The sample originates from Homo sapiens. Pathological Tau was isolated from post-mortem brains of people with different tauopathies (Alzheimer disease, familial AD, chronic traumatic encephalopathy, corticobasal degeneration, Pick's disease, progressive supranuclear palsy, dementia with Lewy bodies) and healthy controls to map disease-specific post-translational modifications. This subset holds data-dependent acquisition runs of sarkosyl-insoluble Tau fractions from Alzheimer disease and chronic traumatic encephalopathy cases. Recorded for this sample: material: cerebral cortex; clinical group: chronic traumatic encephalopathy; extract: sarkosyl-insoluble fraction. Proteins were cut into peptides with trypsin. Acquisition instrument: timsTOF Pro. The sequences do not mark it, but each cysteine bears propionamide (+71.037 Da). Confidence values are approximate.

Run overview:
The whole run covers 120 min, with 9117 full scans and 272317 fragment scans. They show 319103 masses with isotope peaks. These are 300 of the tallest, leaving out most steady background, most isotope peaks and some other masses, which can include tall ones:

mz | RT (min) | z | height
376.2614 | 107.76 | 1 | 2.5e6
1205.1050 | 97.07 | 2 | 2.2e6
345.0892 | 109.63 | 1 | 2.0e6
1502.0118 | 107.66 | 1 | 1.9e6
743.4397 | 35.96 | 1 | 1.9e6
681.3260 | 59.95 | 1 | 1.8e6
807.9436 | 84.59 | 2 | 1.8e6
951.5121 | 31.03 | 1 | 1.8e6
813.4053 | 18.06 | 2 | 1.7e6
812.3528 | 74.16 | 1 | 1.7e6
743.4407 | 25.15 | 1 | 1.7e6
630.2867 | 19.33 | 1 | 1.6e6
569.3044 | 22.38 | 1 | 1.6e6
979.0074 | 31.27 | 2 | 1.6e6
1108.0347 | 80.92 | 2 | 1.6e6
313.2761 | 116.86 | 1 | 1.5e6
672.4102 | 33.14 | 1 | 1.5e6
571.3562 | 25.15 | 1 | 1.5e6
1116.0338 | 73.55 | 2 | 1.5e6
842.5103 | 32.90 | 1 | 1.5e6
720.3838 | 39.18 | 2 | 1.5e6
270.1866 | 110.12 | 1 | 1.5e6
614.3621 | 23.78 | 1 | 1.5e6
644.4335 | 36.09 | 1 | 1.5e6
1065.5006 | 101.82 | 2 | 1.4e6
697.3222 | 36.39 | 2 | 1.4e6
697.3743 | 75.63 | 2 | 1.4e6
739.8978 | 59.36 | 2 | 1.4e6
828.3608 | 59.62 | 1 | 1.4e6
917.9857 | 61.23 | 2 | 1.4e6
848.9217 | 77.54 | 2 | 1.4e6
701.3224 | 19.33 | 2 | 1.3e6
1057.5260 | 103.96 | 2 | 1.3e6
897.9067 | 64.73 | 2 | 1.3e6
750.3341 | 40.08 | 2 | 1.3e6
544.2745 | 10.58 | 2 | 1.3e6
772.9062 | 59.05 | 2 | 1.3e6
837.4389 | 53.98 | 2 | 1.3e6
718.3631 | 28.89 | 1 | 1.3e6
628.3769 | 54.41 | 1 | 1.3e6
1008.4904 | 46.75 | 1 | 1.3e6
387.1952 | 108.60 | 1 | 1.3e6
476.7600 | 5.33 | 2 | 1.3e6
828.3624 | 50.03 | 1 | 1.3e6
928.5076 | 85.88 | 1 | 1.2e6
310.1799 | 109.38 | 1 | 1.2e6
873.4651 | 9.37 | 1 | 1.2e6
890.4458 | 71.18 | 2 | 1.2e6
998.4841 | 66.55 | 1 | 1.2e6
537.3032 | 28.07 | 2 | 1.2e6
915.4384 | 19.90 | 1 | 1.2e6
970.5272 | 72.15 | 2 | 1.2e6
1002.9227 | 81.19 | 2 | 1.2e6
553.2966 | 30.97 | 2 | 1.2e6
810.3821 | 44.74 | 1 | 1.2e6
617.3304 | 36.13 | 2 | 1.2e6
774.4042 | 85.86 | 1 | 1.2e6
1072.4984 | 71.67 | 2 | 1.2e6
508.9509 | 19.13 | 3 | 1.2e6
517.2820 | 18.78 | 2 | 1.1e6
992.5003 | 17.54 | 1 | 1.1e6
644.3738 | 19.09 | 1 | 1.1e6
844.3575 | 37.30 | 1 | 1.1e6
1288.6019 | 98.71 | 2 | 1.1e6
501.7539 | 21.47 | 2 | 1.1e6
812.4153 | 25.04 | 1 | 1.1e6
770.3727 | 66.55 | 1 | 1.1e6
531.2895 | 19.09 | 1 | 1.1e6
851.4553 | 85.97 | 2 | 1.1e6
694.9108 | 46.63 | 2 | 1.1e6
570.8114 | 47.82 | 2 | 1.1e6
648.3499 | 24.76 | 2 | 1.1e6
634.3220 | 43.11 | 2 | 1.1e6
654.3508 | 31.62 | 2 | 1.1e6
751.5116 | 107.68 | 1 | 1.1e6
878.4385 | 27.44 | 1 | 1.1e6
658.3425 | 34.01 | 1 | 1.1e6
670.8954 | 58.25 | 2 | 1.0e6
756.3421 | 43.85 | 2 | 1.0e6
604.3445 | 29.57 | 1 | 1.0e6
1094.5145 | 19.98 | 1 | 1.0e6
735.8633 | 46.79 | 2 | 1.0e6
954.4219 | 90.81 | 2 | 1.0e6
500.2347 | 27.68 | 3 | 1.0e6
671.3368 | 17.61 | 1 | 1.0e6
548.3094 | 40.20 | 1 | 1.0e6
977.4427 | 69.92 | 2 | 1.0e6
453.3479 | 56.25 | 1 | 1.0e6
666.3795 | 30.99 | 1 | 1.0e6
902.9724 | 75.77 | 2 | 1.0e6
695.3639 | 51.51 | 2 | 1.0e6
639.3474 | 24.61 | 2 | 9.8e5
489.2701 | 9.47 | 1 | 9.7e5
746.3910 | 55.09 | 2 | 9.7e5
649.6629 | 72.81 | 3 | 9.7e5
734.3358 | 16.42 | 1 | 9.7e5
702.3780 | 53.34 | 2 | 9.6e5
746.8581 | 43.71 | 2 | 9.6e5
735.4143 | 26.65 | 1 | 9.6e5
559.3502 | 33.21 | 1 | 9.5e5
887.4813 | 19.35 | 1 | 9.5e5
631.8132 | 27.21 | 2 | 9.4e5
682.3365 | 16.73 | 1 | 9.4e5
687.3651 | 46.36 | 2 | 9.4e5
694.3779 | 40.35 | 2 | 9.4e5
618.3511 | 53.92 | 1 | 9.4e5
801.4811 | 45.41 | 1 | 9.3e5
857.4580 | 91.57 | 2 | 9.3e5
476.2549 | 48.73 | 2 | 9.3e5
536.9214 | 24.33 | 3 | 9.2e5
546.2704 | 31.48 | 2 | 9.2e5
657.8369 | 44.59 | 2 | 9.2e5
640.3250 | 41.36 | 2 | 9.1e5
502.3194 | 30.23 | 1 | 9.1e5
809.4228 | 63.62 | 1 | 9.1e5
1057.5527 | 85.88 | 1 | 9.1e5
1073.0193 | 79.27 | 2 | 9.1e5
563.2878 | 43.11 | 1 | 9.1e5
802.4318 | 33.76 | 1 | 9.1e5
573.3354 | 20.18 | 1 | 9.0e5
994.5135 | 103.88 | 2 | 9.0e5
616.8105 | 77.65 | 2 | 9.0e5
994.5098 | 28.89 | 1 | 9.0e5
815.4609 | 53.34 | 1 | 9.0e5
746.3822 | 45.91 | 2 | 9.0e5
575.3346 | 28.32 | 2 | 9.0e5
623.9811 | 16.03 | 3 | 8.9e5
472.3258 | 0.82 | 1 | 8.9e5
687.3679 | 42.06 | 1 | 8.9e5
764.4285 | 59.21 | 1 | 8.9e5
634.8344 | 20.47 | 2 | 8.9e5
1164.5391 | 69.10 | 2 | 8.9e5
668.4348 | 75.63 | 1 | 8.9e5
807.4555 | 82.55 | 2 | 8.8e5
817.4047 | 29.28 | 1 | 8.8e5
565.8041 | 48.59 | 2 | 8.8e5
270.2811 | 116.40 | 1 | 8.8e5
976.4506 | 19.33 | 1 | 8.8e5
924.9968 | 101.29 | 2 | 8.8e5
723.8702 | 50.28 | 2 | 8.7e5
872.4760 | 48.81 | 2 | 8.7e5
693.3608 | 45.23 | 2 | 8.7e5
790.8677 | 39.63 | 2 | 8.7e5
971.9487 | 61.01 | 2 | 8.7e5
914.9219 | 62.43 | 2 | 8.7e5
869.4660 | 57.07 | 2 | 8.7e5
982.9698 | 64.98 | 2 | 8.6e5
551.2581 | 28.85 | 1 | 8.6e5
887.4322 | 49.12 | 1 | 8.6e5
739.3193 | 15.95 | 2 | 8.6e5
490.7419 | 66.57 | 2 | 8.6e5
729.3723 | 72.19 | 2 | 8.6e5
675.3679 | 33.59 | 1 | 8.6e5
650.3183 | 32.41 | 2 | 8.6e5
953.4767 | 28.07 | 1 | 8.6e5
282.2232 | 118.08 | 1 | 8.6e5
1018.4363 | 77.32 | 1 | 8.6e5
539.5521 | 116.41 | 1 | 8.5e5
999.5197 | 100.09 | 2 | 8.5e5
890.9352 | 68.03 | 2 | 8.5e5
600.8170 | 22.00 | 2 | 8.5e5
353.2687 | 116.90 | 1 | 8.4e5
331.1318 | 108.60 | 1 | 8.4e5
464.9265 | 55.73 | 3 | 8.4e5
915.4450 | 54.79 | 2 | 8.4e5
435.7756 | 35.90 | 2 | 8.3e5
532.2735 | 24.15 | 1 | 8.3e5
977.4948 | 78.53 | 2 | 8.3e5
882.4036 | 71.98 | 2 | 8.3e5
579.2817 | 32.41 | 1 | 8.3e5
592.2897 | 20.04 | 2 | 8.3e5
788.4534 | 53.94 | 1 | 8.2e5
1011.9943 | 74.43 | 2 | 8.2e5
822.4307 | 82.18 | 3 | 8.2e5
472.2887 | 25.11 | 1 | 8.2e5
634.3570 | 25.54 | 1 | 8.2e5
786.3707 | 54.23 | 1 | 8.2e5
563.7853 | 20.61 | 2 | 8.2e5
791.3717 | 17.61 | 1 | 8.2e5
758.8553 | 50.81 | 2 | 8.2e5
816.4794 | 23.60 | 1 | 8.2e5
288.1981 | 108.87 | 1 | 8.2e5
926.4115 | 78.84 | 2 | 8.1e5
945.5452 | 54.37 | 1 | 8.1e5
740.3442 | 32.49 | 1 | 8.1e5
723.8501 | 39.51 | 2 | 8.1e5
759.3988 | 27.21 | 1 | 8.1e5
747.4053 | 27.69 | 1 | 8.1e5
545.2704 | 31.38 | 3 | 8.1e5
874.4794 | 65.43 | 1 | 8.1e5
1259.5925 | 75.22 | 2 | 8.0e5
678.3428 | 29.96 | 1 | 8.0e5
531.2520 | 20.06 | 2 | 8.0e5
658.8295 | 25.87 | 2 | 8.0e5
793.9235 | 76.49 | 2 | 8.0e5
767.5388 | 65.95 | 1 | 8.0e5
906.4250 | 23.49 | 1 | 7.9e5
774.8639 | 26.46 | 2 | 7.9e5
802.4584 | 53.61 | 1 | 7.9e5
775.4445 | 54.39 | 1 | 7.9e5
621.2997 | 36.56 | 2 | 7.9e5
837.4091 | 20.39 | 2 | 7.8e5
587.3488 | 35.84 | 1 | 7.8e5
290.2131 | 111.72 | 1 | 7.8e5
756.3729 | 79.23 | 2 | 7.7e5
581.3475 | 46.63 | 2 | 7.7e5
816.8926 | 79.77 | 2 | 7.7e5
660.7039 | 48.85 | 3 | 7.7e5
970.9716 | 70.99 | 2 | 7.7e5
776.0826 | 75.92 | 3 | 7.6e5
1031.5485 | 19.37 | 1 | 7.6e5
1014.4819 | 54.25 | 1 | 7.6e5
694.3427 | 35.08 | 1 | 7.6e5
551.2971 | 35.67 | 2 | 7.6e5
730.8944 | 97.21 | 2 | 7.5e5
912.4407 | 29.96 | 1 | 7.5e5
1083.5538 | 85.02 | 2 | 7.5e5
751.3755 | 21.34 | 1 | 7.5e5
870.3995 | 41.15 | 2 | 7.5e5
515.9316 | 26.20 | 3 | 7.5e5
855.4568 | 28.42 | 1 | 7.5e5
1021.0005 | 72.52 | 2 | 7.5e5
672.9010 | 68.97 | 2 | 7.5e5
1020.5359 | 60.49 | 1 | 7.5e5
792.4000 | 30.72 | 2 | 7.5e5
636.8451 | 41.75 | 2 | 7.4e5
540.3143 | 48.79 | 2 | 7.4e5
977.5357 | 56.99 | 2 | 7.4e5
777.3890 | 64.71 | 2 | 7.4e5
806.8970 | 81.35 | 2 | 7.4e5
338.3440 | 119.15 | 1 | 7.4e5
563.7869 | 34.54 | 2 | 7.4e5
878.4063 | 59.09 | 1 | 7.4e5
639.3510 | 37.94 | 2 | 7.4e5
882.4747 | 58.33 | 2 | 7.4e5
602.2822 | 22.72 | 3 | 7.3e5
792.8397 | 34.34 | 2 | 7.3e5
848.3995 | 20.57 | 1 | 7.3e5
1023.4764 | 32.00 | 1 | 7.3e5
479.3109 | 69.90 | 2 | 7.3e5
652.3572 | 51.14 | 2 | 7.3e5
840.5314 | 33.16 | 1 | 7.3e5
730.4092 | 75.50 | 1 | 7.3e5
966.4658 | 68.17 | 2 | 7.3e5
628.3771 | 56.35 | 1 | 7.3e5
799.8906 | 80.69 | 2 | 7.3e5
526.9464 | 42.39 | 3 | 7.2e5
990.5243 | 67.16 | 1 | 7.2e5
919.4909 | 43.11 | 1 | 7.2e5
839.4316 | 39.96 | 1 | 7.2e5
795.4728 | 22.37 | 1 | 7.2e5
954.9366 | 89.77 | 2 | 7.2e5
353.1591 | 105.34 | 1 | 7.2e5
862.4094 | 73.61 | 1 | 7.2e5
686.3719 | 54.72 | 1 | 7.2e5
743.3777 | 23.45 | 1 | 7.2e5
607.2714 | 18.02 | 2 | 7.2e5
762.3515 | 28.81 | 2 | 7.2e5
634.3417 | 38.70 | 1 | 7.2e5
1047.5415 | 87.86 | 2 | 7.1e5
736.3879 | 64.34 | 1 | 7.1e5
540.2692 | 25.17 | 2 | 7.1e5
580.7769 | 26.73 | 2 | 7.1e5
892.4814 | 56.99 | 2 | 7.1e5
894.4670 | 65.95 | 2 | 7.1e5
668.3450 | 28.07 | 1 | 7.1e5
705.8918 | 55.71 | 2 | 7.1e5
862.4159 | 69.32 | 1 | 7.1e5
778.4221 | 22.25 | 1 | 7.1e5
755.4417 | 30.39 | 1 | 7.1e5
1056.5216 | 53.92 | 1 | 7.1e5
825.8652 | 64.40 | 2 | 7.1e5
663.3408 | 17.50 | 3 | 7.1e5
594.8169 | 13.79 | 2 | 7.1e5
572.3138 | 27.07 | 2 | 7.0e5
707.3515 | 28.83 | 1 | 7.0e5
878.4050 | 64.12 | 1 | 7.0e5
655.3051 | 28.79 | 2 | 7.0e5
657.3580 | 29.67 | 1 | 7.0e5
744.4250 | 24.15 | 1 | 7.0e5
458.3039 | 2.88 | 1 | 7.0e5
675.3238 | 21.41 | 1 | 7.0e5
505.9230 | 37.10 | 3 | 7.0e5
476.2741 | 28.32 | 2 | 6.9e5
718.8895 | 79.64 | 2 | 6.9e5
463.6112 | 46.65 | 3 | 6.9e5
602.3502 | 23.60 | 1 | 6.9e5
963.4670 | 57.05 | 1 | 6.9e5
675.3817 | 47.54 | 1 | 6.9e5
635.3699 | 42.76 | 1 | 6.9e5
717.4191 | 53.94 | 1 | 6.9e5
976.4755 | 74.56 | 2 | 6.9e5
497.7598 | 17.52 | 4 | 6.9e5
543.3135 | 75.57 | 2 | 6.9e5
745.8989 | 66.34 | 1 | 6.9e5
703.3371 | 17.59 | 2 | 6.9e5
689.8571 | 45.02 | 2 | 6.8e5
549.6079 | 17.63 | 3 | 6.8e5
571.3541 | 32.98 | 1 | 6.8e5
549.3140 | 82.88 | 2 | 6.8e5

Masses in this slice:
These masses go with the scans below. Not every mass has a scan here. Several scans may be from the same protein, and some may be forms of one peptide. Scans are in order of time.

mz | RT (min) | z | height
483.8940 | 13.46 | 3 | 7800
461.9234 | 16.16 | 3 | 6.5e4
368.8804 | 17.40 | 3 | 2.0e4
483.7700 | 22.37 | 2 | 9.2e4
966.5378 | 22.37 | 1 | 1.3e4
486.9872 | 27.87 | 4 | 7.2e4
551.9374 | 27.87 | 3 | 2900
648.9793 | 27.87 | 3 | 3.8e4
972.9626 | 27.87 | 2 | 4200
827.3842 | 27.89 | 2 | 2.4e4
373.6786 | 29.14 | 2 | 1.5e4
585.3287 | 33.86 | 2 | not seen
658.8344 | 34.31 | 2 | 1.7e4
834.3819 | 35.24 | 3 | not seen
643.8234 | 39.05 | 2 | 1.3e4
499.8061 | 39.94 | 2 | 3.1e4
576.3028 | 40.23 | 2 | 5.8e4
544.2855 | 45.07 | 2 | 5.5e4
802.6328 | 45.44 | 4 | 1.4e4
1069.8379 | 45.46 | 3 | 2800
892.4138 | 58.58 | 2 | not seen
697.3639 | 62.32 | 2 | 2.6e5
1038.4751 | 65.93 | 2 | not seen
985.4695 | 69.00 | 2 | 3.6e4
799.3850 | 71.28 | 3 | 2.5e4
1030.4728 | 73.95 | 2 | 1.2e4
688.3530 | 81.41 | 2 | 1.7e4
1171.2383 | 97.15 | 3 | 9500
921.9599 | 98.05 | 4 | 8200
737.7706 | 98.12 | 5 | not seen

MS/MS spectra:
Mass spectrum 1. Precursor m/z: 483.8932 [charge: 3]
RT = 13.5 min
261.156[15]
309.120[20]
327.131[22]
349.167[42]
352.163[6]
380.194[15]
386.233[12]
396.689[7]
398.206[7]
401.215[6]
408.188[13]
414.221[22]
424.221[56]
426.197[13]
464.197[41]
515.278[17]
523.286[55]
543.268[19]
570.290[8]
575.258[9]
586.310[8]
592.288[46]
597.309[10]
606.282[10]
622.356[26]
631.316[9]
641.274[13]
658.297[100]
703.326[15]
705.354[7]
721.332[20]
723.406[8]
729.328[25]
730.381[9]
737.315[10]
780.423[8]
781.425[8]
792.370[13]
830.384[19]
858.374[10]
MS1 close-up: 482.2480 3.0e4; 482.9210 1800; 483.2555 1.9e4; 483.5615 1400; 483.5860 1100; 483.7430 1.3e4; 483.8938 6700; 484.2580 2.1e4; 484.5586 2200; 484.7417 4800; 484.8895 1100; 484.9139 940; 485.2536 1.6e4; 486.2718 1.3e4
Annotated peaks:
y2 +CR	349.167
y3 +D	464.197
y4 +K	592.288
y5 +E	721.332
y6 +A	792.370
y6^2	396.689
b3 +RAW	414.221
b4 +E	543.268
b5 +D	658.297
b6 +A	729.328
b7 +E	858.374
y4-NH3	575.258
y5-H2O	703.326
y5-H2O^2	352.163
b5-NH3	641.274
a3	386.233
a4	515.278
a7	830.384
Peptide call: RAWEDAEKDCR, secure
Protein: Neurocan core protein (NCAN, O14594)
Probably mixed in: EGGTVVYGGK (2+, m/z 483.75): y3 261.156, y4 424.221, y5 523.286, y6 622.356, y7 723.406, y8 780.423

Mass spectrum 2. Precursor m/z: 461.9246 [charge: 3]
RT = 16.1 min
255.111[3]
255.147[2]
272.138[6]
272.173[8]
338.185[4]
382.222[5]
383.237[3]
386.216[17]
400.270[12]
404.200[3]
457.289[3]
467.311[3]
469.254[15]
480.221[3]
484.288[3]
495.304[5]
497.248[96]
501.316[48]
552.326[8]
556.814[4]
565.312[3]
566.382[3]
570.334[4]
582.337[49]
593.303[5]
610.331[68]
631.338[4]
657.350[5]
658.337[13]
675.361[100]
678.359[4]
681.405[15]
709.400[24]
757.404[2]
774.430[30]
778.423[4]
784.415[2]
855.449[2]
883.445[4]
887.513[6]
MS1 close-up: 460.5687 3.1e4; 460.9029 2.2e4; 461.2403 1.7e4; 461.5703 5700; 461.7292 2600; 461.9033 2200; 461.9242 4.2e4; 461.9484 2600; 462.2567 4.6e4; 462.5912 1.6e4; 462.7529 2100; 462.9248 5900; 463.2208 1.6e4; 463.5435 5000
Annotated peaks:
y2 +PR	272.173
y3 +K	400.270
y4 +T	501.316
y5 +C	675.361
y5^2	338.185
y6 +V	774.430
y7 +I	887.513
y9^2 +PQ	556.814
b2 +DR	272.138
b4 +PQ	497.248
b5 +I	610.331
b6 +V	709.400
b7 +C	883.445
y2-NH3	255.147
y3-NH3	383.237
y4-NH3	484.288
y5-H2O	657.350
y5-NH3	658.337
y6-NH3	757.404
b2-NH3	255.111
b4-NH3	480.221
b5-NH3	593.303
a4	469.254
a5	582.337
a6	681.405
a7	855.449
int(RPQ)	382.222
int(CTK)	404.200
int(RPQI)	495.304
Peptide call: DRPQIVCTKPR, secure
Protein: Neurocan core protein (NCAN, O14594)

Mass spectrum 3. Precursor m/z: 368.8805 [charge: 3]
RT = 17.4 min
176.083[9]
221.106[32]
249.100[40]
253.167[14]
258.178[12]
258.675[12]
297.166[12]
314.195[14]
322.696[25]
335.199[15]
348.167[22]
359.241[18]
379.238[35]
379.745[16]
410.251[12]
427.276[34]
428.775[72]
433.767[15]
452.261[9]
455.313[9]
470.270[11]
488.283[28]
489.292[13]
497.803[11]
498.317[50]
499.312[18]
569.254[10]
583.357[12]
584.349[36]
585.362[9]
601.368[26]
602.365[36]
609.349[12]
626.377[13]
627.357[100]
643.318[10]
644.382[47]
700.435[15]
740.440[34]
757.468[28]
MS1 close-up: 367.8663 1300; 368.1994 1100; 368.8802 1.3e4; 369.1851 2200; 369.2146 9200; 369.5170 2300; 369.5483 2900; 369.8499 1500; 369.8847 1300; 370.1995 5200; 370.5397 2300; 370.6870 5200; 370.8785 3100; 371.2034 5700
Annotated peaks:
y4^2	258.178
y5 +E	644.382
y5^2	322.696
y6 +I	757.468
y6^2	379.238
y7^2 +V	428.775
b2 +(pyro)-EH	249.100
b3 +V	348.167
y2-NH3	314.195
y3-NH3	427.276
y4-NH3	498.317
y5-H2O	626.377
y5-NH3	627.357
y6-NH3	740.440
b6-H2O	643.318
a2	221.106
int(EALR)	470.270
Peptide call: (pyro)-EHVIEALRR, favoured
Protein: Large ribosomal subunit protein uL16 (RPL10, P27635) (or a close relative), if the peptide is right

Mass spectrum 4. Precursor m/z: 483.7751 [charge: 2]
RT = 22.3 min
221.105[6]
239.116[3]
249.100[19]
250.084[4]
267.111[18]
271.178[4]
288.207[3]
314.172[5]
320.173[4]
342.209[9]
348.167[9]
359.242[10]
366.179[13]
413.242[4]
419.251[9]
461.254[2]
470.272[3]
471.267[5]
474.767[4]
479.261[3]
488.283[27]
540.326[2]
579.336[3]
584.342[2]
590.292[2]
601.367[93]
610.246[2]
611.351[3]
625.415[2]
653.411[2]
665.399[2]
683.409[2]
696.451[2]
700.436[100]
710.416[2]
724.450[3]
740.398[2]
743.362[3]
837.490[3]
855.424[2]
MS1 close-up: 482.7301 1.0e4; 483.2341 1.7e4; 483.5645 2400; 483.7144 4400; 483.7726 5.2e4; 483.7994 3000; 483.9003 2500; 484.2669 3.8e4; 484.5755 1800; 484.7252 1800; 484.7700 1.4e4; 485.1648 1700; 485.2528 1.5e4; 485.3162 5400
Annotated peaks:
y2 +LR	288.207
y3 +A	359.242
y4 +E	488.283
y5 +I	601.367
y6 +V	700.436
y7 +H	837.490
y7^2	419.251
b2 +EH	267.111
b3 +V	366.179
b4 +I	479.261
y2-NH3	271.178
y3-NH3	342.209
y4-H2O	470.272
y5-NH3	584.342
y6-NH3	683.409
b2-H2O	249.100
b3-H2O	348.167
b4-H2O	461.254
b5-H2O	590.292
a2	239.116
precursor-H2O^2	474.767
int(IEA)	314.172
int(VIEA)	413.242
Peptide call: EHVIEALR, secure
Protein: Large ribosomal subunit protein uL16 (RPL10, P27635) (or a close relative)

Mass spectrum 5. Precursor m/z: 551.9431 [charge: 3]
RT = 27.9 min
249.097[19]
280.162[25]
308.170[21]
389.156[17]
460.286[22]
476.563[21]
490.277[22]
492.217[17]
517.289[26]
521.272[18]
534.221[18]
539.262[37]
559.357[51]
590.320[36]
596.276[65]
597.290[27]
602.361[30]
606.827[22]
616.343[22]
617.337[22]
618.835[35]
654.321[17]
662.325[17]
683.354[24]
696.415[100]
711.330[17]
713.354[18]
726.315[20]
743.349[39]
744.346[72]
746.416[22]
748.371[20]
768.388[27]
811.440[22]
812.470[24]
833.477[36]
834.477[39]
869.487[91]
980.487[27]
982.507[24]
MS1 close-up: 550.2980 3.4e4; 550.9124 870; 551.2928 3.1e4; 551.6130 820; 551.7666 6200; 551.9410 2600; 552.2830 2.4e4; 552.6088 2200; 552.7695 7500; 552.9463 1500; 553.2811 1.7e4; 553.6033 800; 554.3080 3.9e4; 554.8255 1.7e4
Annotated peaks:
y4	460.286
y5 +V	559.357
y6 +H	696.415
y7 +H	833.477
y10^2 +FAQ	590.320
y11^2 +G	618.835
y12^2 +E	683.354
int(HVA)	308.170
Peptide call: CNEGFAQHHVATIR, probable
Protein: Neurocan core protein (NCAN, O14594)

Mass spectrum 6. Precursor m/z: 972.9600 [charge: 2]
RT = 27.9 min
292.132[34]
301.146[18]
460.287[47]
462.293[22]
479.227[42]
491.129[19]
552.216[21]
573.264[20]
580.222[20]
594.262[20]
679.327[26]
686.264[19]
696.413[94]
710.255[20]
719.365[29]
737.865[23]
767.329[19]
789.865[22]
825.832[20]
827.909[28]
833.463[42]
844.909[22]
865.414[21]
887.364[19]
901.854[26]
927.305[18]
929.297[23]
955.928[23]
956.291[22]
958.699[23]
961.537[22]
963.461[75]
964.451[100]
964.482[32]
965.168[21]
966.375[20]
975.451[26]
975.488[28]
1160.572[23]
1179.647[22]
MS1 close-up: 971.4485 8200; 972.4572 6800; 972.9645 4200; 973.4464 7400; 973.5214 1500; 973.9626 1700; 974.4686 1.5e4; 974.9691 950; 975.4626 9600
Relative to scan 5, this peptide measures about 291.10 Da heavier. The two peak together, so the shorter may have broken off the longer in the ion source. Shared peaks include that scan's y4, y6 and y7.
Annotated peaks:
y4	460.287
y6 +HV	696.413
y7 +H	833.463
y8 +Q	961.537
y10 +FA	1179.647
b2 +YQ	292.132
b4 +CN	580.222
b8-H2O	966.375
precursor-NH3^2	964.451
Peptide call: YQCNEGFAQHHVATIR, probable
Protein: Neurocan core protein (NCAN, O14594)

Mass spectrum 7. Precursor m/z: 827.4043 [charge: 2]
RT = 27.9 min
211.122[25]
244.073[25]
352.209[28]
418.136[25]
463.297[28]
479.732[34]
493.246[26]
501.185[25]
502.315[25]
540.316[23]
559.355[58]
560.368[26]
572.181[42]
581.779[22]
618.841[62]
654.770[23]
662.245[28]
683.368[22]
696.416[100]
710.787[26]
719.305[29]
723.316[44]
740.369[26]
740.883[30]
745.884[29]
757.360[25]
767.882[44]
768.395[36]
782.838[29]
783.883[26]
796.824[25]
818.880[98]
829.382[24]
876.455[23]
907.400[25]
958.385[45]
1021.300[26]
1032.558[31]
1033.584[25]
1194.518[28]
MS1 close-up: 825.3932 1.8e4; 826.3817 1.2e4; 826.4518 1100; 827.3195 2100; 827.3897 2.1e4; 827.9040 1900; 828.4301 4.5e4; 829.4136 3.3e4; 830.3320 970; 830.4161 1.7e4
Same neutral mass as scan 5, in a different charge state and at about the same time. Recurring here: that scan's y5, y6, y11^2 and y12^2.
Annotated peaks:
y5	559.355
y6 +H	696.416
y9 +AQH	1032.558
y11^2 +GF	618.841
y12^2 +E	683.368
y13^2 +N	740.369
b3 +CNE	418.136
b8	958.385
b10 +HV	1194.518
precursor-NH3^2	818.880
Peptide call: CNEGFAQHHVATIR, secure
Protein: Neurocan core protein (NCAN, O14594)

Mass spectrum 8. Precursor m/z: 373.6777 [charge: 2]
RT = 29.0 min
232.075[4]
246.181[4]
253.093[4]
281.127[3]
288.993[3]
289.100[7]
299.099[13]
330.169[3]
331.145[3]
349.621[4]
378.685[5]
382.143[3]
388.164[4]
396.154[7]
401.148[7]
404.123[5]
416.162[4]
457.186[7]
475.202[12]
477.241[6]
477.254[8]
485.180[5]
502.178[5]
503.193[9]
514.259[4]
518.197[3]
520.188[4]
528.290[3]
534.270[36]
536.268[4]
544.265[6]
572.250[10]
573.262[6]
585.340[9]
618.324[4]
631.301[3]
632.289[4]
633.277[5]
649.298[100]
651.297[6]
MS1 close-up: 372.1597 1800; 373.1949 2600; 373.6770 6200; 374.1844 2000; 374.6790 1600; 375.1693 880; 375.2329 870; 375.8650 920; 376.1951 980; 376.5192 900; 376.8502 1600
Annotated peaks:
y2 +VK	246.181
y4 +CG	477.254
y5 +G	534.270
y6 +D	649.298
int(GC)	232.075
int(CGV)	331.145
int(GCGV)	388.164
int(DGCG)	404.123
Peptide call: PDGCGVK, probable
Protein: Large ribosomal subunit protein uL16 (RPL10, P27635) (or a close relative)

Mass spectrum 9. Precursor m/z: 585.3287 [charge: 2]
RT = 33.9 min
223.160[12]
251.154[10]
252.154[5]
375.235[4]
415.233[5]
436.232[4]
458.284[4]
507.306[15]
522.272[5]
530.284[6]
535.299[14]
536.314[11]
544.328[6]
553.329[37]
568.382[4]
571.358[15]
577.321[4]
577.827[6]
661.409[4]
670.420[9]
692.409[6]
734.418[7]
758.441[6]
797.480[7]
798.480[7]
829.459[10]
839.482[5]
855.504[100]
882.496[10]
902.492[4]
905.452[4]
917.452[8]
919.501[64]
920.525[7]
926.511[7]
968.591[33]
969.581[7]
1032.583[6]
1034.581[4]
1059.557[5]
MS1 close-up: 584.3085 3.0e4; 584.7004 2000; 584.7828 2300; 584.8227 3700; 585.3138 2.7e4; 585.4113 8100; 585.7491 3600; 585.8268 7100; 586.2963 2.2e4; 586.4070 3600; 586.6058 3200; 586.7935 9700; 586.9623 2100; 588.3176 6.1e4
Annotated peaks:
y3 +SIR	375.235
y4 +M(ox)	522.272
y6 +VI	734.418
y8 +GQ	919.501
y9 +I	1032.583
b2 +HI	251.154
b4 +GQ	436.232
b5 +V	535.299
y5-CH4SO	571.358
y7-CH4SO	798.480
y8-CH4SO	855.504
y8-NH3	902.492
y9-CH4SO	968.591
a5	507.306
precursor-CH4SO^2	553.329
Peptide call: HIGQVIM(ox)SIR, secure
Protein: Large ribosomal subunit protein uL16 (RPL10, P27635) (or a close relative)

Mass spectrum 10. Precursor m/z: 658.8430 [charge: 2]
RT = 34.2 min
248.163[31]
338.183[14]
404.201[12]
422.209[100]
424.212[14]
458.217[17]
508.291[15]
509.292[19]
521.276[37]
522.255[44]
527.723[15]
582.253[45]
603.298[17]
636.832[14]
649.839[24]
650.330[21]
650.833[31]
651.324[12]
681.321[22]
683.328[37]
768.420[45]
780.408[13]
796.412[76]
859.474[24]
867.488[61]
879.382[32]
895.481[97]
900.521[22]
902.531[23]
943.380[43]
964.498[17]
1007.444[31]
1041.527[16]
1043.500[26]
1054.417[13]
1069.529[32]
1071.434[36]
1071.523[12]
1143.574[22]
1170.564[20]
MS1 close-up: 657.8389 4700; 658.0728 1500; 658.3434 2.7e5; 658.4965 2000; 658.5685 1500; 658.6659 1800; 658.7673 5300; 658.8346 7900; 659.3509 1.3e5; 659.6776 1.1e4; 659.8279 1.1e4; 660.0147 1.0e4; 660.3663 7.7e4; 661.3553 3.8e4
Annotated peaks:
y2 +TK	248.163
y3 +C	422.209
y4 +V	521.276
y7 +PQI	859.474
y8^2 +R	508.291
b3 +WDR	458.217
b5 +PQ	683.328
b6 +I	796.412
b7 +V	895.481
b8 +C	1069.529
y3-H2O	404.201
a6	768.420
a7	867.488
a8	1041.527
precursor-H2O^2	649.839
precursor-NH3^2	650.330
precursor-NH3^2 M+1	650.833
Peptide call: WDRPQIVCTK, secure
Protein: Neurocan core protein (NCAN, O14594)

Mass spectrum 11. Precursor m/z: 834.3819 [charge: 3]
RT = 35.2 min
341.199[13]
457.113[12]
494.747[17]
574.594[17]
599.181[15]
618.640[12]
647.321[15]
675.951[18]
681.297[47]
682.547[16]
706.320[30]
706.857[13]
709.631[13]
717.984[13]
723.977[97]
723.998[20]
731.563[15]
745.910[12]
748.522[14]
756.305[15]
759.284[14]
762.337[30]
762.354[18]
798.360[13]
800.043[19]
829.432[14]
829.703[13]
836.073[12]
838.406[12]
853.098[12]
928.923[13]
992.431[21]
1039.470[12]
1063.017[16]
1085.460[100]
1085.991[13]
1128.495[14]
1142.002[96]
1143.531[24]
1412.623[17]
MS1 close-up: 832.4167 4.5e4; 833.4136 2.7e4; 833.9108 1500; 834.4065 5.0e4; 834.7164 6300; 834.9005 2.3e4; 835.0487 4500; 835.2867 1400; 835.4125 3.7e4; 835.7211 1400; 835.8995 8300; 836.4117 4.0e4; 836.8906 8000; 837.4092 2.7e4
Annotated peaks:
y6	647.321
y7 +D	762.354
b13^2	706.320
b15^2 +PS	798.360
b19^2	992.431
b21^2 +GE	1085.460
b22^2 +I	1142.002
Peptide call: AHHPTSQHGDLETPSSGDEGEILS, probable
Protein: Neurocan core protein (NCAN, O14594)

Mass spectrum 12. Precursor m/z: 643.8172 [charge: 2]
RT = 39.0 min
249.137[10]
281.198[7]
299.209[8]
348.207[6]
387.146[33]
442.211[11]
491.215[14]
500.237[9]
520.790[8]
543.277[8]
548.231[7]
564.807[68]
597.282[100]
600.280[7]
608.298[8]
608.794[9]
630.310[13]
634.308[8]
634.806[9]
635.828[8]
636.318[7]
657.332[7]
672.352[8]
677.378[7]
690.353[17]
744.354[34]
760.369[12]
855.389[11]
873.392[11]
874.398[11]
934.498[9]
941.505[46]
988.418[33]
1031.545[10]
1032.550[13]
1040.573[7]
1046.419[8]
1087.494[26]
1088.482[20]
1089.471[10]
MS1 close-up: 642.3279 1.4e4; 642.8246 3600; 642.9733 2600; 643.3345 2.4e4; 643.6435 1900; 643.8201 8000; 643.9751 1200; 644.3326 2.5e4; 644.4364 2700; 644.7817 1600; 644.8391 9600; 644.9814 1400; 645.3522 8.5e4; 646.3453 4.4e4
Annotated peaks:
y3 +CGH	387.146
y4 +L	500.237
y5 +P	597.282
y6 +F	744.354
y7 +E	873.392
y8 +D	988.418
y9 +V	1087.494
y10^2 +K	608.298
b3 +AKV	299.209
b5 +DE	543.277
b6 +F	690.353
y7-H2O	855.389
b3-H2O	281.198
precursor-H2O^2	634.806
int(PLCG)	442.211
int(VDEF)	491.215
y7 M+1	874.398
Peptide call: AKVDEFPLCGH, secure
Protein: Large ribosomal subunit protein uL16 (RPL10, P27635)

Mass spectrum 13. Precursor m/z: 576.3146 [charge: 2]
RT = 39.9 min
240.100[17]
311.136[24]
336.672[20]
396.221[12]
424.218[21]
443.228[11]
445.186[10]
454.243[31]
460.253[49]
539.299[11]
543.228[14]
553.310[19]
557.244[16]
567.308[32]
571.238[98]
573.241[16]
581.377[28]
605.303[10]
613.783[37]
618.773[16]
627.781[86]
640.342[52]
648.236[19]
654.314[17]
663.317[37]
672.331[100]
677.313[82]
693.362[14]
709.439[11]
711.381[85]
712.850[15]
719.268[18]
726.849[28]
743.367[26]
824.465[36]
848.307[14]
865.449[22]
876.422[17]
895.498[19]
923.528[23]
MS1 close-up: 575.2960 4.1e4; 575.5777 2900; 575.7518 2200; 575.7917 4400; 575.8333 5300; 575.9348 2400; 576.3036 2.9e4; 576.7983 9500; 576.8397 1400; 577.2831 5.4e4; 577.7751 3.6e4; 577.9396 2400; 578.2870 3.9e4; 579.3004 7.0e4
Annotated peaks:
y4	454.243
y5 +V	553.310
y6 +S	640.342
y7 +A	711.381
y8 +L	824.465
y9 +A	895.498
y7-H2O	693.362
b3-NH3	240.100
b4-NH3	311.136
b5-NH3	424.218
b10-H2O	865.449
precursor-H2O^2	567.308
Peptide call: QGAALASVGQLH, secure
Protein: Neurocan core protein (NCAN, O14594)

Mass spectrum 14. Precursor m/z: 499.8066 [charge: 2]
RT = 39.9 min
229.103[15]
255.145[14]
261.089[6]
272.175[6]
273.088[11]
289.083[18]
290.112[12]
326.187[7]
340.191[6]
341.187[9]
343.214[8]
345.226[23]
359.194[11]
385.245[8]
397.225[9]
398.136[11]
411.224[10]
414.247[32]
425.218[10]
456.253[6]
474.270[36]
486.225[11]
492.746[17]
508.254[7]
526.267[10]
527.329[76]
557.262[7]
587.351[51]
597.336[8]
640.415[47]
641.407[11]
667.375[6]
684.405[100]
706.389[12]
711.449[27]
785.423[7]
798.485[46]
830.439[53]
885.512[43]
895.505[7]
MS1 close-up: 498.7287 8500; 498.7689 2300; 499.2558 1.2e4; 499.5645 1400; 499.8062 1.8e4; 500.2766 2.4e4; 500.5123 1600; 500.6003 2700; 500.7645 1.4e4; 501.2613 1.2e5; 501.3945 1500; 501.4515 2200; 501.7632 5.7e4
Annotated peaks:
y2 +PR	272.175
y3 +A	343.214
y4 +A	414.247
y5 +I	527.329
y6 +I	640.415
y7 +A	711.449
y8 +S	798.485
y9 +S	885.512
b4	359.194
y2-NH3	255.145
y3-NH3	326.187
y4-NH3	397.225
b4-H2O	341.187
int(SAII)	385.245
Peptide call: LSSAIIAAPR, secure
Protein: Neurocan core protein (NCAN, O14594)

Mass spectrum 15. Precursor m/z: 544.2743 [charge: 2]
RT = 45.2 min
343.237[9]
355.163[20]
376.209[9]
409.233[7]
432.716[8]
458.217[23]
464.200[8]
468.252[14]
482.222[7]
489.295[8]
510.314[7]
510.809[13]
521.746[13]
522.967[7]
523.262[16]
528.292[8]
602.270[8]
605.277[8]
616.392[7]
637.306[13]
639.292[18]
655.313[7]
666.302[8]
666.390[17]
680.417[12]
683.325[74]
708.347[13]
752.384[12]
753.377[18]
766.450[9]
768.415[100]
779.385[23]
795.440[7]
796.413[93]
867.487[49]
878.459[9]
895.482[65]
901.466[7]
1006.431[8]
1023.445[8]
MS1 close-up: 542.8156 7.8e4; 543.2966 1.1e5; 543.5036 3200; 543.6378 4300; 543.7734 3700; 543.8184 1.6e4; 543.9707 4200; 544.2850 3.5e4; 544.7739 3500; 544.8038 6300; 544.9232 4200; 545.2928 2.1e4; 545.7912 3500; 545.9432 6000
Against scan 10, the neutral mass is about 229.14 Da lighter. Recurring here: that scan's b3, b5, b6 and b7.
Annotated peaks:
y7	901.466
b3 +WDR	458.217
b5 +PQ	683.325
b6 +I	796.413
b7 +V	895.482
b5-NH3	666.302
b6-NH3	779.385
b7-NH3	878.459
a6	768.415
a7	867.487
Peptide call: WDRPQIVC, secure
Protein: Neurocan core protein (NCAN, O14594)

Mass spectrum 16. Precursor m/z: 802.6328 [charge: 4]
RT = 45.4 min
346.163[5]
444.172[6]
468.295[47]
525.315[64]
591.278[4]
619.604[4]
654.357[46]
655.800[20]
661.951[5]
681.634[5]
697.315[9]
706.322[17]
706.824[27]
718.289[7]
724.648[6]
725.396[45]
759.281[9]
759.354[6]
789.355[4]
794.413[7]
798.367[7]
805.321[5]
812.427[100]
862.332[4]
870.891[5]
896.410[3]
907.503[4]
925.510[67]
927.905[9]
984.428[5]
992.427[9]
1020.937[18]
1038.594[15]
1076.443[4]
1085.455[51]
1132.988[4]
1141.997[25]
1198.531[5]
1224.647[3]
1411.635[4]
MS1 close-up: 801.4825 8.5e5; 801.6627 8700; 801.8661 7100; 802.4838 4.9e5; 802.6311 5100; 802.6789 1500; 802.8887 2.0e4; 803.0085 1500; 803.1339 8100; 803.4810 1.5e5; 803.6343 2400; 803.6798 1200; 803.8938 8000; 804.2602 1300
Compared with scan 11, this peptide measures about 706.38 Da heavier. The peaks in common include that scan's b13^2, b15^2, b19^2, b21^2 and b22^2.
Annotated peaks:
y4	468.295
y5 +G	525.315
y6 +E	654.357
y7 +A	725.396
y8 +S	812.427
y9 +L	925.510
y10 +I	1038.594
b3 +AHH	346.163
b7	759.354
b8 +H	896.410
b11^2 +GDL	591.278
b12^2 +E	655.800
b13 +T	1411.635
b13^2	706.322
b15^2 +PS	798.367
b18^2 +SGD	927.905
b19^2 +E	992.427
b19^3	661.951
b20^2 +G	1020.937
b21^2 +E	1085.455
b22^2 +I	1141.997
b23^2 +L	1198.531
y8-H2O	794.413
y9-H2O	907.503
b13-H2O^2	697.315
b15-H2O^2	789.355
b21-H2O^2	1076.443
b22-H2O^2	1132.988
int(PSSGD)	444.172
b13^2 M+1	706.824
Peptide call: AHHPTSQHGDLETPSSGDEGEILSAEGPPVR, secure
Protein: Neurocan core protein (NCAN, O14594)

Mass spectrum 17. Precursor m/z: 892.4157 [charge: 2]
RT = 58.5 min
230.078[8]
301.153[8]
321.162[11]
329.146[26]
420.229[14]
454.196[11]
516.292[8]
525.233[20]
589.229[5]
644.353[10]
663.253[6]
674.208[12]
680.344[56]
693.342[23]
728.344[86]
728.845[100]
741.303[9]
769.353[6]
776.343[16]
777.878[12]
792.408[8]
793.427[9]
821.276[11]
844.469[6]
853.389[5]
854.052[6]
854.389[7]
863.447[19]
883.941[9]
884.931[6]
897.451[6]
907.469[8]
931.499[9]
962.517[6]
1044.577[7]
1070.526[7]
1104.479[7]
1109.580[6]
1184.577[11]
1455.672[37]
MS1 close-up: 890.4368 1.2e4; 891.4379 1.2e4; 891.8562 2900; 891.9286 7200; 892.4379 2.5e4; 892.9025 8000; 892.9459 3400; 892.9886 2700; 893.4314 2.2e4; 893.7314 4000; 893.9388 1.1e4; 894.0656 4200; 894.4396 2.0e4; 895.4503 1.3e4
Annotated peaks:
y2 +CK	321.162
y3 +V	420.229
y5 +PY	680.344
y6 +L	793.427
y7 +N	907.469
y8 +Y	1070.526
y9 +N	1184.577
y11 +PC	1455.672
y11^2	728.344
y12^2 +V	777.878
b2 +ND	230.078
b3 +V	329.146
b9	1104.479
y12-NH3^2	769.353
a3	301.153
int(PCNYN)	663.253
int(PCNYNL)	776.343
y11^2 M+1	728.845
Peptide call: NDVPCNYNLPYVCK, secure
Protein: Neurocan core protein (NCAN, O14594)

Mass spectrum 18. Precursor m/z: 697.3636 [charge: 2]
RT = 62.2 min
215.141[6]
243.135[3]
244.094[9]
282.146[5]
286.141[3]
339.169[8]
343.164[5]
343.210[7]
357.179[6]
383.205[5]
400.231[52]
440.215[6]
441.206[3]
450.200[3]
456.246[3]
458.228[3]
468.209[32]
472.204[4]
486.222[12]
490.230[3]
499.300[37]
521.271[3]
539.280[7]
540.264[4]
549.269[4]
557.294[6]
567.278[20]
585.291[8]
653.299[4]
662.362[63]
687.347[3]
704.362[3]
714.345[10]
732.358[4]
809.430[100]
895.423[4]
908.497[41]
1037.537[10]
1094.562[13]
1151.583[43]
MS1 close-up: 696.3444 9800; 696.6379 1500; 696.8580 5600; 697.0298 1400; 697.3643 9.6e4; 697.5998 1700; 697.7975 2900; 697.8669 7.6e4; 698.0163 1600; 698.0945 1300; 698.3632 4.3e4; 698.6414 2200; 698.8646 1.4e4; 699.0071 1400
Annotated peaks:
y3 +PAR	343.210
y4 +G	400.231
y5 +V	499.300
y6 +Y	662.362
y7 +F	809.430
y8 +V	908.497
y9 +E	1037.537
y10 +G	1094.562
y11 +G	1151.583
b2 +EL	243.135
b4 +GG	357.179
b5 +E	486.222
b6 +V	585.291
b7 +F	732.358
b8 +Y	895.423
y4-NH3	383.205
y10-NH3^2	539.280
b3-H2O	282.146
b4-H2O	339.169
b5-H2O	468.209
b6-H2O	567.278
b7-H2O	714.345
a2	215.141
a5	458.228
a6	557.294
a7	704.362
int(GGE)	244.094
int(GEV)	286.141
int(GGEV)	343.164
Peptide call: ELGGEVFYVGPAR, secure
Protein: Neurocan core protein (NCAN, O14594)

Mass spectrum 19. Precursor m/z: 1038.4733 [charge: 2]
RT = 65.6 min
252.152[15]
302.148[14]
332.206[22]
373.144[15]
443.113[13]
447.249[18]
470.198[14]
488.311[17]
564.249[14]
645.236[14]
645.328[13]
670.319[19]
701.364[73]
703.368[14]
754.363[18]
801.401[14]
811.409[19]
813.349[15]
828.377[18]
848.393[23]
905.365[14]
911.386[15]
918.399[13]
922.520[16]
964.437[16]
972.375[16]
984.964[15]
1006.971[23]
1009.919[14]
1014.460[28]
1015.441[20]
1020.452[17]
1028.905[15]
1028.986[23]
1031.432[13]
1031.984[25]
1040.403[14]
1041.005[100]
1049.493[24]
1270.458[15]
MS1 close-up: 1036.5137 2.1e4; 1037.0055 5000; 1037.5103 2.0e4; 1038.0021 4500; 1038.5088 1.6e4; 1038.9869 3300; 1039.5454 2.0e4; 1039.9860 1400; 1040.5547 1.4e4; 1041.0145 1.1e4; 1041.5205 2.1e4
Annotated peaks:
y9	701.364
y10 +M(ox)	848.393
b6	670.319
b9 +TNE	1014.460
Peptide call: SPWADLTNEVDM(ox)PGAGSAGGK, uncertain
Protein: Neurocan core protein (NCAN, O14594), if the peptide is right

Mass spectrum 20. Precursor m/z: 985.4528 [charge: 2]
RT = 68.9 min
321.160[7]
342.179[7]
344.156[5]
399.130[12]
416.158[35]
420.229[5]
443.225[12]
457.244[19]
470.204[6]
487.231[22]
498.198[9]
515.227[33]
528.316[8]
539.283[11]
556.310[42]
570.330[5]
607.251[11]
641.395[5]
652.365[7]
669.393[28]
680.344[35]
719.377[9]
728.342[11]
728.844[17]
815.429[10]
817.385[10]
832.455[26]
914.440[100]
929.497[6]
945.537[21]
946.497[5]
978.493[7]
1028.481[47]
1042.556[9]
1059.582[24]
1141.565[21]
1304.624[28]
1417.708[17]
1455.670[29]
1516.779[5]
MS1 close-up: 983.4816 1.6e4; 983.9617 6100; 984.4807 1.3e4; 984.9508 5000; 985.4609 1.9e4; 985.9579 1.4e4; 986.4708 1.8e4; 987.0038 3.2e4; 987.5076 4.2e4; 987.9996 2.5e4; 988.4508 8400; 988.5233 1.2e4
Compared with scan 17, the neutral mass is about 186.07 Da heavier. The peaks in common include that scan's y2, y3, y5, y11 and y11^2. Moved by the same mass: scan 17's b2 to 416.158 (b3 here), b3 to 515.227 (b4 here).
Annotated peaks:
y2 +CK	321.160
y3 +V	420.229
y5 +PY	680.344
y11	1455.670
y11^2	728.342
b3 +WND	416.158
b4 +V	515.227
b3-NH3	399.130
b4-NH3	498.198
a4	487.231
y11^2 M+1	728.844
Peptide call: WNDVPCNYNLPYVCK, probable
Protein: Neurocan core protein (NCAN, O14594)

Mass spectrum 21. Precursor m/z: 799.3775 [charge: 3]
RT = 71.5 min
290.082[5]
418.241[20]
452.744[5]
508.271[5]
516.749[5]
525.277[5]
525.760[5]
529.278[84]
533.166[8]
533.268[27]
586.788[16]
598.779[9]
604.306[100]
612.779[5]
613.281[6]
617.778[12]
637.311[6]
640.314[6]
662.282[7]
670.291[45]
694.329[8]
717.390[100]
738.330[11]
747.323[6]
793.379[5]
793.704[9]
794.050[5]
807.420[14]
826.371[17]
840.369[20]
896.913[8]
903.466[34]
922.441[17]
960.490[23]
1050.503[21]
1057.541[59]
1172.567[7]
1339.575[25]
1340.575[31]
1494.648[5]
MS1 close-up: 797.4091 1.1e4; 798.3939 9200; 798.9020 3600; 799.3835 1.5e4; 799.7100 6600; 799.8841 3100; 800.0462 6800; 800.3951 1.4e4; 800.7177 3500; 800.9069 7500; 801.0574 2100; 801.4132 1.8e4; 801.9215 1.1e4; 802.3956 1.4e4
Annotated peaks:
y4	418.241
y5 +D	533.268
y6 +A	604.306
y7 +L	717.390
y8 +W	903.466
y9 +G	960.490
y10 +P	1057.541
y10^2	529.278
y11 +D	1172.567
y11^2	586.788
b4	508.271
b5 +E	637.311
b6 +G	694.329
b7 +L	807.420
b8 +D	922.441
b9 +Q	1050.503
b9^2	525.760
b10^2 +C	612.779
b11 +D	1339.575
b11^2	670.291
b13^2 +PG	747.323
b14^2 +W	840.369
b15^2 +L	896.913
b9-H2O^2	516.749
b13-H2O^2	738.330
precursor-H2O^3	793.379
precursor-NH3^3	793.704
int(CD)	290.082
int(DQCD)	533.166
int(PGWLAD)	640.314
b10^2 M+1	613.281
b11 M+1	1340.575
Peptide call: LAWHEGLDQCDPGWLADGSVR, secure
Protein: Neurocan core protein (NCAN, O14594)

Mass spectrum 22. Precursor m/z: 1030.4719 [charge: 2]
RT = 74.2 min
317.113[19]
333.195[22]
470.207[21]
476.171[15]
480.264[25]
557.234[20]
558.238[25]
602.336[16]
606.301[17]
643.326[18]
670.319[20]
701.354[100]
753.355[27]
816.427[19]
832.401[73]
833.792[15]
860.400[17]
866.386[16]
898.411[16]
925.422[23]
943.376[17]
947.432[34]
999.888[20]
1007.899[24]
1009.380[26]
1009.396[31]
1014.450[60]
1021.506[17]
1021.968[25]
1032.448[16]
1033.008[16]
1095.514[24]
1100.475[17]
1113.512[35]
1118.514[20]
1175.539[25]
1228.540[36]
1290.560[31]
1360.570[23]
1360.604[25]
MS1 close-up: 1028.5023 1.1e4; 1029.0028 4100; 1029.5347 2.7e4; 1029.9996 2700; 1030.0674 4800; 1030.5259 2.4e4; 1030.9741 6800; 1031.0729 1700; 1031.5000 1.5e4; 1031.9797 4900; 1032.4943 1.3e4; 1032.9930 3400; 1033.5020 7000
Annotated peaks:
y9	701.354
y10 +M	832.401
y11 +D	947.432
y13 +EV	1175.539
b5	557.234
b6 +L	670.319
b9 +TNE	1014.450
b10 +V	1113.512
b11 +D	1228.540
b7-H2O	753.355
b10-H2O	1095.514
precursor-NH3^2	1021.968
Peptide call: SPWADLTNEVDMPGAGSAGGK, probable
Protein: Neurocan core protein (NCAN, O14594)

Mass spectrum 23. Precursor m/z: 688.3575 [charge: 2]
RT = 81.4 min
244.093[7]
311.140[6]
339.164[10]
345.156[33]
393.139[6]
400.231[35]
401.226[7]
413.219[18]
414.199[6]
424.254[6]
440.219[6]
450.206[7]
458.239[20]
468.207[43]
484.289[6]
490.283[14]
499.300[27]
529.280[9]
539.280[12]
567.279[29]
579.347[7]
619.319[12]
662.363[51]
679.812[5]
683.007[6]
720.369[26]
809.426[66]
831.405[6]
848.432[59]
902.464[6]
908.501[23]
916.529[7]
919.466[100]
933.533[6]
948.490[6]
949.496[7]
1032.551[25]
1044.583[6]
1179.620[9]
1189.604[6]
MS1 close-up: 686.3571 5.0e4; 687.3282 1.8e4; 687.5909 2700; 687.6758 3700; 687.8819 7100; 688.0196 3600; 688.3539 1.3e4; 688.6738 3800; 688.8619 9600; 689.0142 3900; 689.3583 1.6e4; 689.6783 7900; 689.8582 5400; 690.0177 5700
Compared with scan 18, the neutral mass is about 18.01 Da lighter. Recurring here: scan 18's y4, y5, y6, y7 and y8. Shifted by that mass: that scan's b4 to 339.164, b5 to 468.207, b6 to 567.279.
Annotated peaks:
y4	400.231
y5 +V	499.300
y6 +Y	662.363
y7 +F	809.426
y8 +V	908.501
b4	339.164
b5 +E	468.207
b6 +V	567.279
a6	539.280
int(GGE)	244.093
int(FY)	311.140
Peptide call: (pyro)-ELGGEVFYVGPAR, favoured
Protein: Neurocan core protein (NCAN, O14594), if the peptide is right

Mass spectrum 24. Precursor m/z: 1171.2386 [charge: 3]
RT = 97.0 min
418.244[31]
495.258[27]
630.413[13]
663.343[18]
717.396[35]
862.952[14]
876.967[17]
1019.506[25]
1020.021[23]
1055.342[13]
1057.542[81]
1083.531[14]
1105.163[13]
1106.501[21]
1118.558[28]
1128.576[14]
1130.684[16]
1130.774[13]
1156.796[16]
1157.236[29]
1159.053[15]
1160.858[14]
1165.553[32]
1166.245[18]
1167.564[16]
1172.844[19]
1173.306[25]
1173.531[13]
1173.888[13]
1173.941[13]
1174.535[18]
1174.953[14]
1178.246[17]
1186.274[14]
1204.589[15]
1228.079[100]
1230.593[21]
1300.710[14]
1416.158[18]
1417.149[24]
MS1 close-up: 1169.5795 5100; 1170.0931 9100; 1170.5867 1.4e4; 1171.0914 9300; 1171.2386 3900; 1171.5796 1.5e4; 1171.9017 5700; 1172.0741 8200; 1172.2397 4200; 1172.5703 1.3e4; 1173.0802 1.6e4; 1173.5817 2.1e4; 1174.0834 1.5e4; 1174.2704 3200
Relative to scan 21, the neutral mass is about 1115.58 Da heavier. Recurring here: scan 21's y4, y7 and y10. Moved by the same mass, divided by the ion's charge: scan 21's b9^2 to 1083.531 (b21^2 here), b11^2 to 1228.079 (b23^2 here).
Annotated peaks:
y4	418.244
y7 +LAD	717.396
y10 +PGW	1057.542
y19^2	1106.501
y25^2	1416.158
b6	495.258
b14	1300.710
b20^2	1019.506
b21^2 +Q	1083.531
b23^2 +CD	1228.079
b8-H2O	663.343
precursor-NH3^3	1165.553
Peptide call: (pyro)-QGAALASVGQLHLAWHEGLDQCDPGWLADGSVR, probable
Protein: Neurocan core protein (NCAN, O14594)

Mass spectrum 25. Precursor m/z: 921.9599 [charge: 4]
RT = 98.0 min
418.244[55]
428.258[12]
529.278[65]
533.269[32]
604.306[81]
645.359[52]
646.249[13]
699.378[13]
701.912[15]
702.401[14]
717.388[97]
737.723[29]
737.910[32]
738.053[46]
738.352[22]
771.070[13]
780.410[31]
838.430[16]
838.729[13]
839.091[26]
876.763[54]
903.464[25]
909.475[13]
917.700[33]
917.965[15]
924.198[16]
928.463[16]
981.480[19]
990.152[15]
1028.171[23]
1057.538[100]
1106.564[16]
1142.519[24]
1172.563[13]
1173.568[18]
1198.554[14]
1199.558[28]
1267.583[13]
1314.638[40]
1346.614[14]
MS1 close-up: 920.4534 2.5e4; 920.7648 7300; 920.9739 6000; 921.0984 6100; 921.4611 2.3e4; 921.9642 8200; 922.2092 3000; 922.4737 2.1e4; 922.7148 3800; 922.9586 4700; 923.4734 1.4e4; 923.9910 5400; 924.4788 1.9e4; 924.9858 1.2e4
Against scan 21, the neutral mass is about 1288.70 Da heavier. The peaks in common include scan 21's y4, y5, y6, y7, y8, y10, y10^2 and y11. Moved by the same mass, divided by the ion's charge: that scan's b11^2 to 1314.638 (b24^2 here).
Annotated peaks:
y4	418.244
y5 +D	533.269
y6 +A	604.306
y7 +L	717.388
y8 +W	903.464
y10 +PG	1057.538
y10^2	529.278
y11 +D	1172.563
y12 +C	1346.614
y21^2	1198.554
b13^2	645.359
b14^2 +L	701.912
b20^3	699.378
b21^3 +D	737.723
b22^3 +Q	780.410
b23^3 +C	838.430
b24^2 +D	1314.638
b24^3	876.763
b27^3 +PGW	990.152
precursor-NH3^4	917.700
b21^3 M+1	738.053
y11 M+1	1173.568
Peptide call: RQGAALASVGQLHLAWHEGLDQCDPGWLADGSVR, probable
Protein: Neurocan core protein (NCAN, O14594)

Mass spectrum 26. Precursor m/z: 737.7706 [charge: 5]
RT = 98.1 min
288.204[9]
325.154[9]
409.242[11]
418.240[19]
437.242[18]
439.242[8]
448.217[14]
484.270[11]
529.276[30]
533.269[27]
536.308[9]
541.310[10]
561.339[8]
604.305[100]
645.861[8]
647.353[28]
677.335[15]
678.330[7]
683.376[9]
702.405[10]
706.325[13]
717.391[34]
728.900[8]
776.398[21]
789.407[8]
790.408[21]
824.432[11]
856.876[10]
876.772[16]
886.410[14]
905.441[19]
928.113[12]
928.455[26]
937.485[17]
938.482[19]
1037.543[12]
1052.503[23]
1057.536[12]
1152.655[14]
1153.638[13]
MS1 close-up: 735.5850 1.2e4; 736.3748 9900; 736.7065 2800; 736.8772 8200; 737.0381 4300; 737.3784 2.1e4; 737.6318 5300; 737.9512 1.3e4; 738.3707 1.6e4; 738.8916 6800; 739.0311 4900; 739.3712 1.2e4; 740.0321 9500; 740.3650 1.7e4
The same neutral mass as scan 25, in a different charge state and at about the same time. Shared peaks include that scan's b24^3, y4, y5, y6, y7, y10 and y10^2.
Annotated peaks:
y4	418.240
y5 +D	533.269
y6 +A	604.305
y7 +L	717.391
y10 +PGW	1057.536
y10^2	529.276
b5	484.270
b12	1152.655
b24^3	876.772
b26^3 +PG	928.113
b15-NH3^2	728.900
b26^3 M+1	928.455
Peptide call: RQGAALASVGQLHLAWHEGLDQCDPGWLADGSVR, uncertain
Protein: Neurocan core protein (NCAN, O14594), if the peptide is right

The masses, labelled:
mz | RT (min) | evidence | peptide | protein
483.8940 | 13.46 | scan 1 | RAWEDAEKDCR | NCAN
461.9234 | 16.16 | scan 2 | DRPQIVCTKPR | NCAN
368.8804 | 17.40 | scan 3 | (pyro)-EHVIEALRR (uncertain) | RPL10 (or a close relative), if the peptide is right
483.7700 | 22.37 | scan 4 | EHVIEALR | RPL10 (or a close relative)
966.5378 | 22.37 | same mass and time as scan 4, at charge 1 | EHVIEALR | RPL10 (or a close relative)
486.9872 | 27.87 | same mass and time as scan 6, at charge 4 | YQCNEGFAQHHVATIR | NCAN
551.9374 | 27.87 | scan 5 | CNEGFAQHHVATIR | NCAN
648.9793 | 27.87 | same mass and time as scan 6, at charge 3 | YQCNEGFAQHHVATIR | NCAN
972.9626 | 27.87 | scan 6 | YQCNEGFAQHHVATIR | NCAN
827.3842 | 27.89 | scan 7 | CNEGFAQHHVATIR | NCAN
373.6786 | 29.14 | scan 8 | PDGCGVK | RPL10 (or a close relative)
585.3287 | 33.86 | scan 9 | HIGQVIM(ox)SIR | RPL10 (or a close relative)
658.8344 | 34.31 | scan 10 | WDRPQIVCTK | NCAN
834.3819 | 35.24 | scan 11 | AHHPTSQHGDLETPSSGDEGEILS | NCAN
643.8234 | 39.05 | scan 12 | AKVDEFPLCGH | RPL10
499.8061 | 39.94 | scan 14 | LSSAIIAAPR | NCAN
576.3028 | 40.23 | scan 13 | QGAALASVGQLH | NCAN
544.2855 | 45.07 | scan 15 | WDRPQIVC | NCAN
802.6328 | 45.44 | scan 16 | AHHPTSQHGDLETPSSGDEGEILSAEGPPVR | NCAN
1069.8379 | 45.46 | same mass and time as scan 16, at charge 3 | AHHPTSQHGDLETPSSGDEGEILSAEGPPVR | NCAN
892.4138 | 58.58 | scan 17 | NDVPCNYNLPYVCK | NCAN
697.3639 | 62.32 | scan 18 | ELGGEVFYVGPAR | NCAN
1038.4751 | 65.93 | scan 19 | SPWADLTNEVDM(ox)PGAGSAGGK (uncertain) | NCAN, if the peptide is right
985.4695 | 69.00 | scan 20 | WNDVPCNYNLPYVCK | NCAN
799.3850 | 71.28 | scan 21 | LAWHEGLDQCDPGWLADGSVR | NCAN
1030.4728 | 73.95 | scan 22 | SPWADLTNEVDMPGAGSAGGK | NCAN
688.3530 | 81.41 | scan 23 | (pyro)-ELGGEVFYVGPAR (uncertain) | NCAN, if the peptide is right
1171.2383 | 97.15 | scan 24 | (pyro)-QGAALASVGQLHLAWHEGLDQCDPGWLADGSVR | NCAN
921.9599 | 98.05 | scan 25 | RQGAALASVGQLHLAWHEGLDQCDPGWLADGSVR | NCAN
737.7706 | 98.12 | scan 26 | RQGAALASVGQLHLAWHEGLDQCDPGWLADGSVR (uncertain) | NCAN, if the peptide is right

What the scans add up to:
- Scans 1, 2, 5, 6, 7, 10, 11, 13, 14, 15, 16, 17, 18, 20, 21, 22, 24 and 25: 17 peptides of Neurocan core protein (NCAN, O14594). These scans cover residues 184-193, 257-269, 282-315, 358-388, 539-559, 1107-1117, 1195-1209, 1242-1257 and 1264-1275 of its 1321 residues. Scans 19, 23 and 26 may belong here too.
- Scans 4, 8, 9 and 12: 4 peptides of Large ribosomal subunit protein uL16 (RPL10, P27635). These scans cover residues 41-51, 130-139, 146-153 and 192-198 of its 214 residues. 3 of the peptides could also come from a close relative. Scan 3 may belong here too.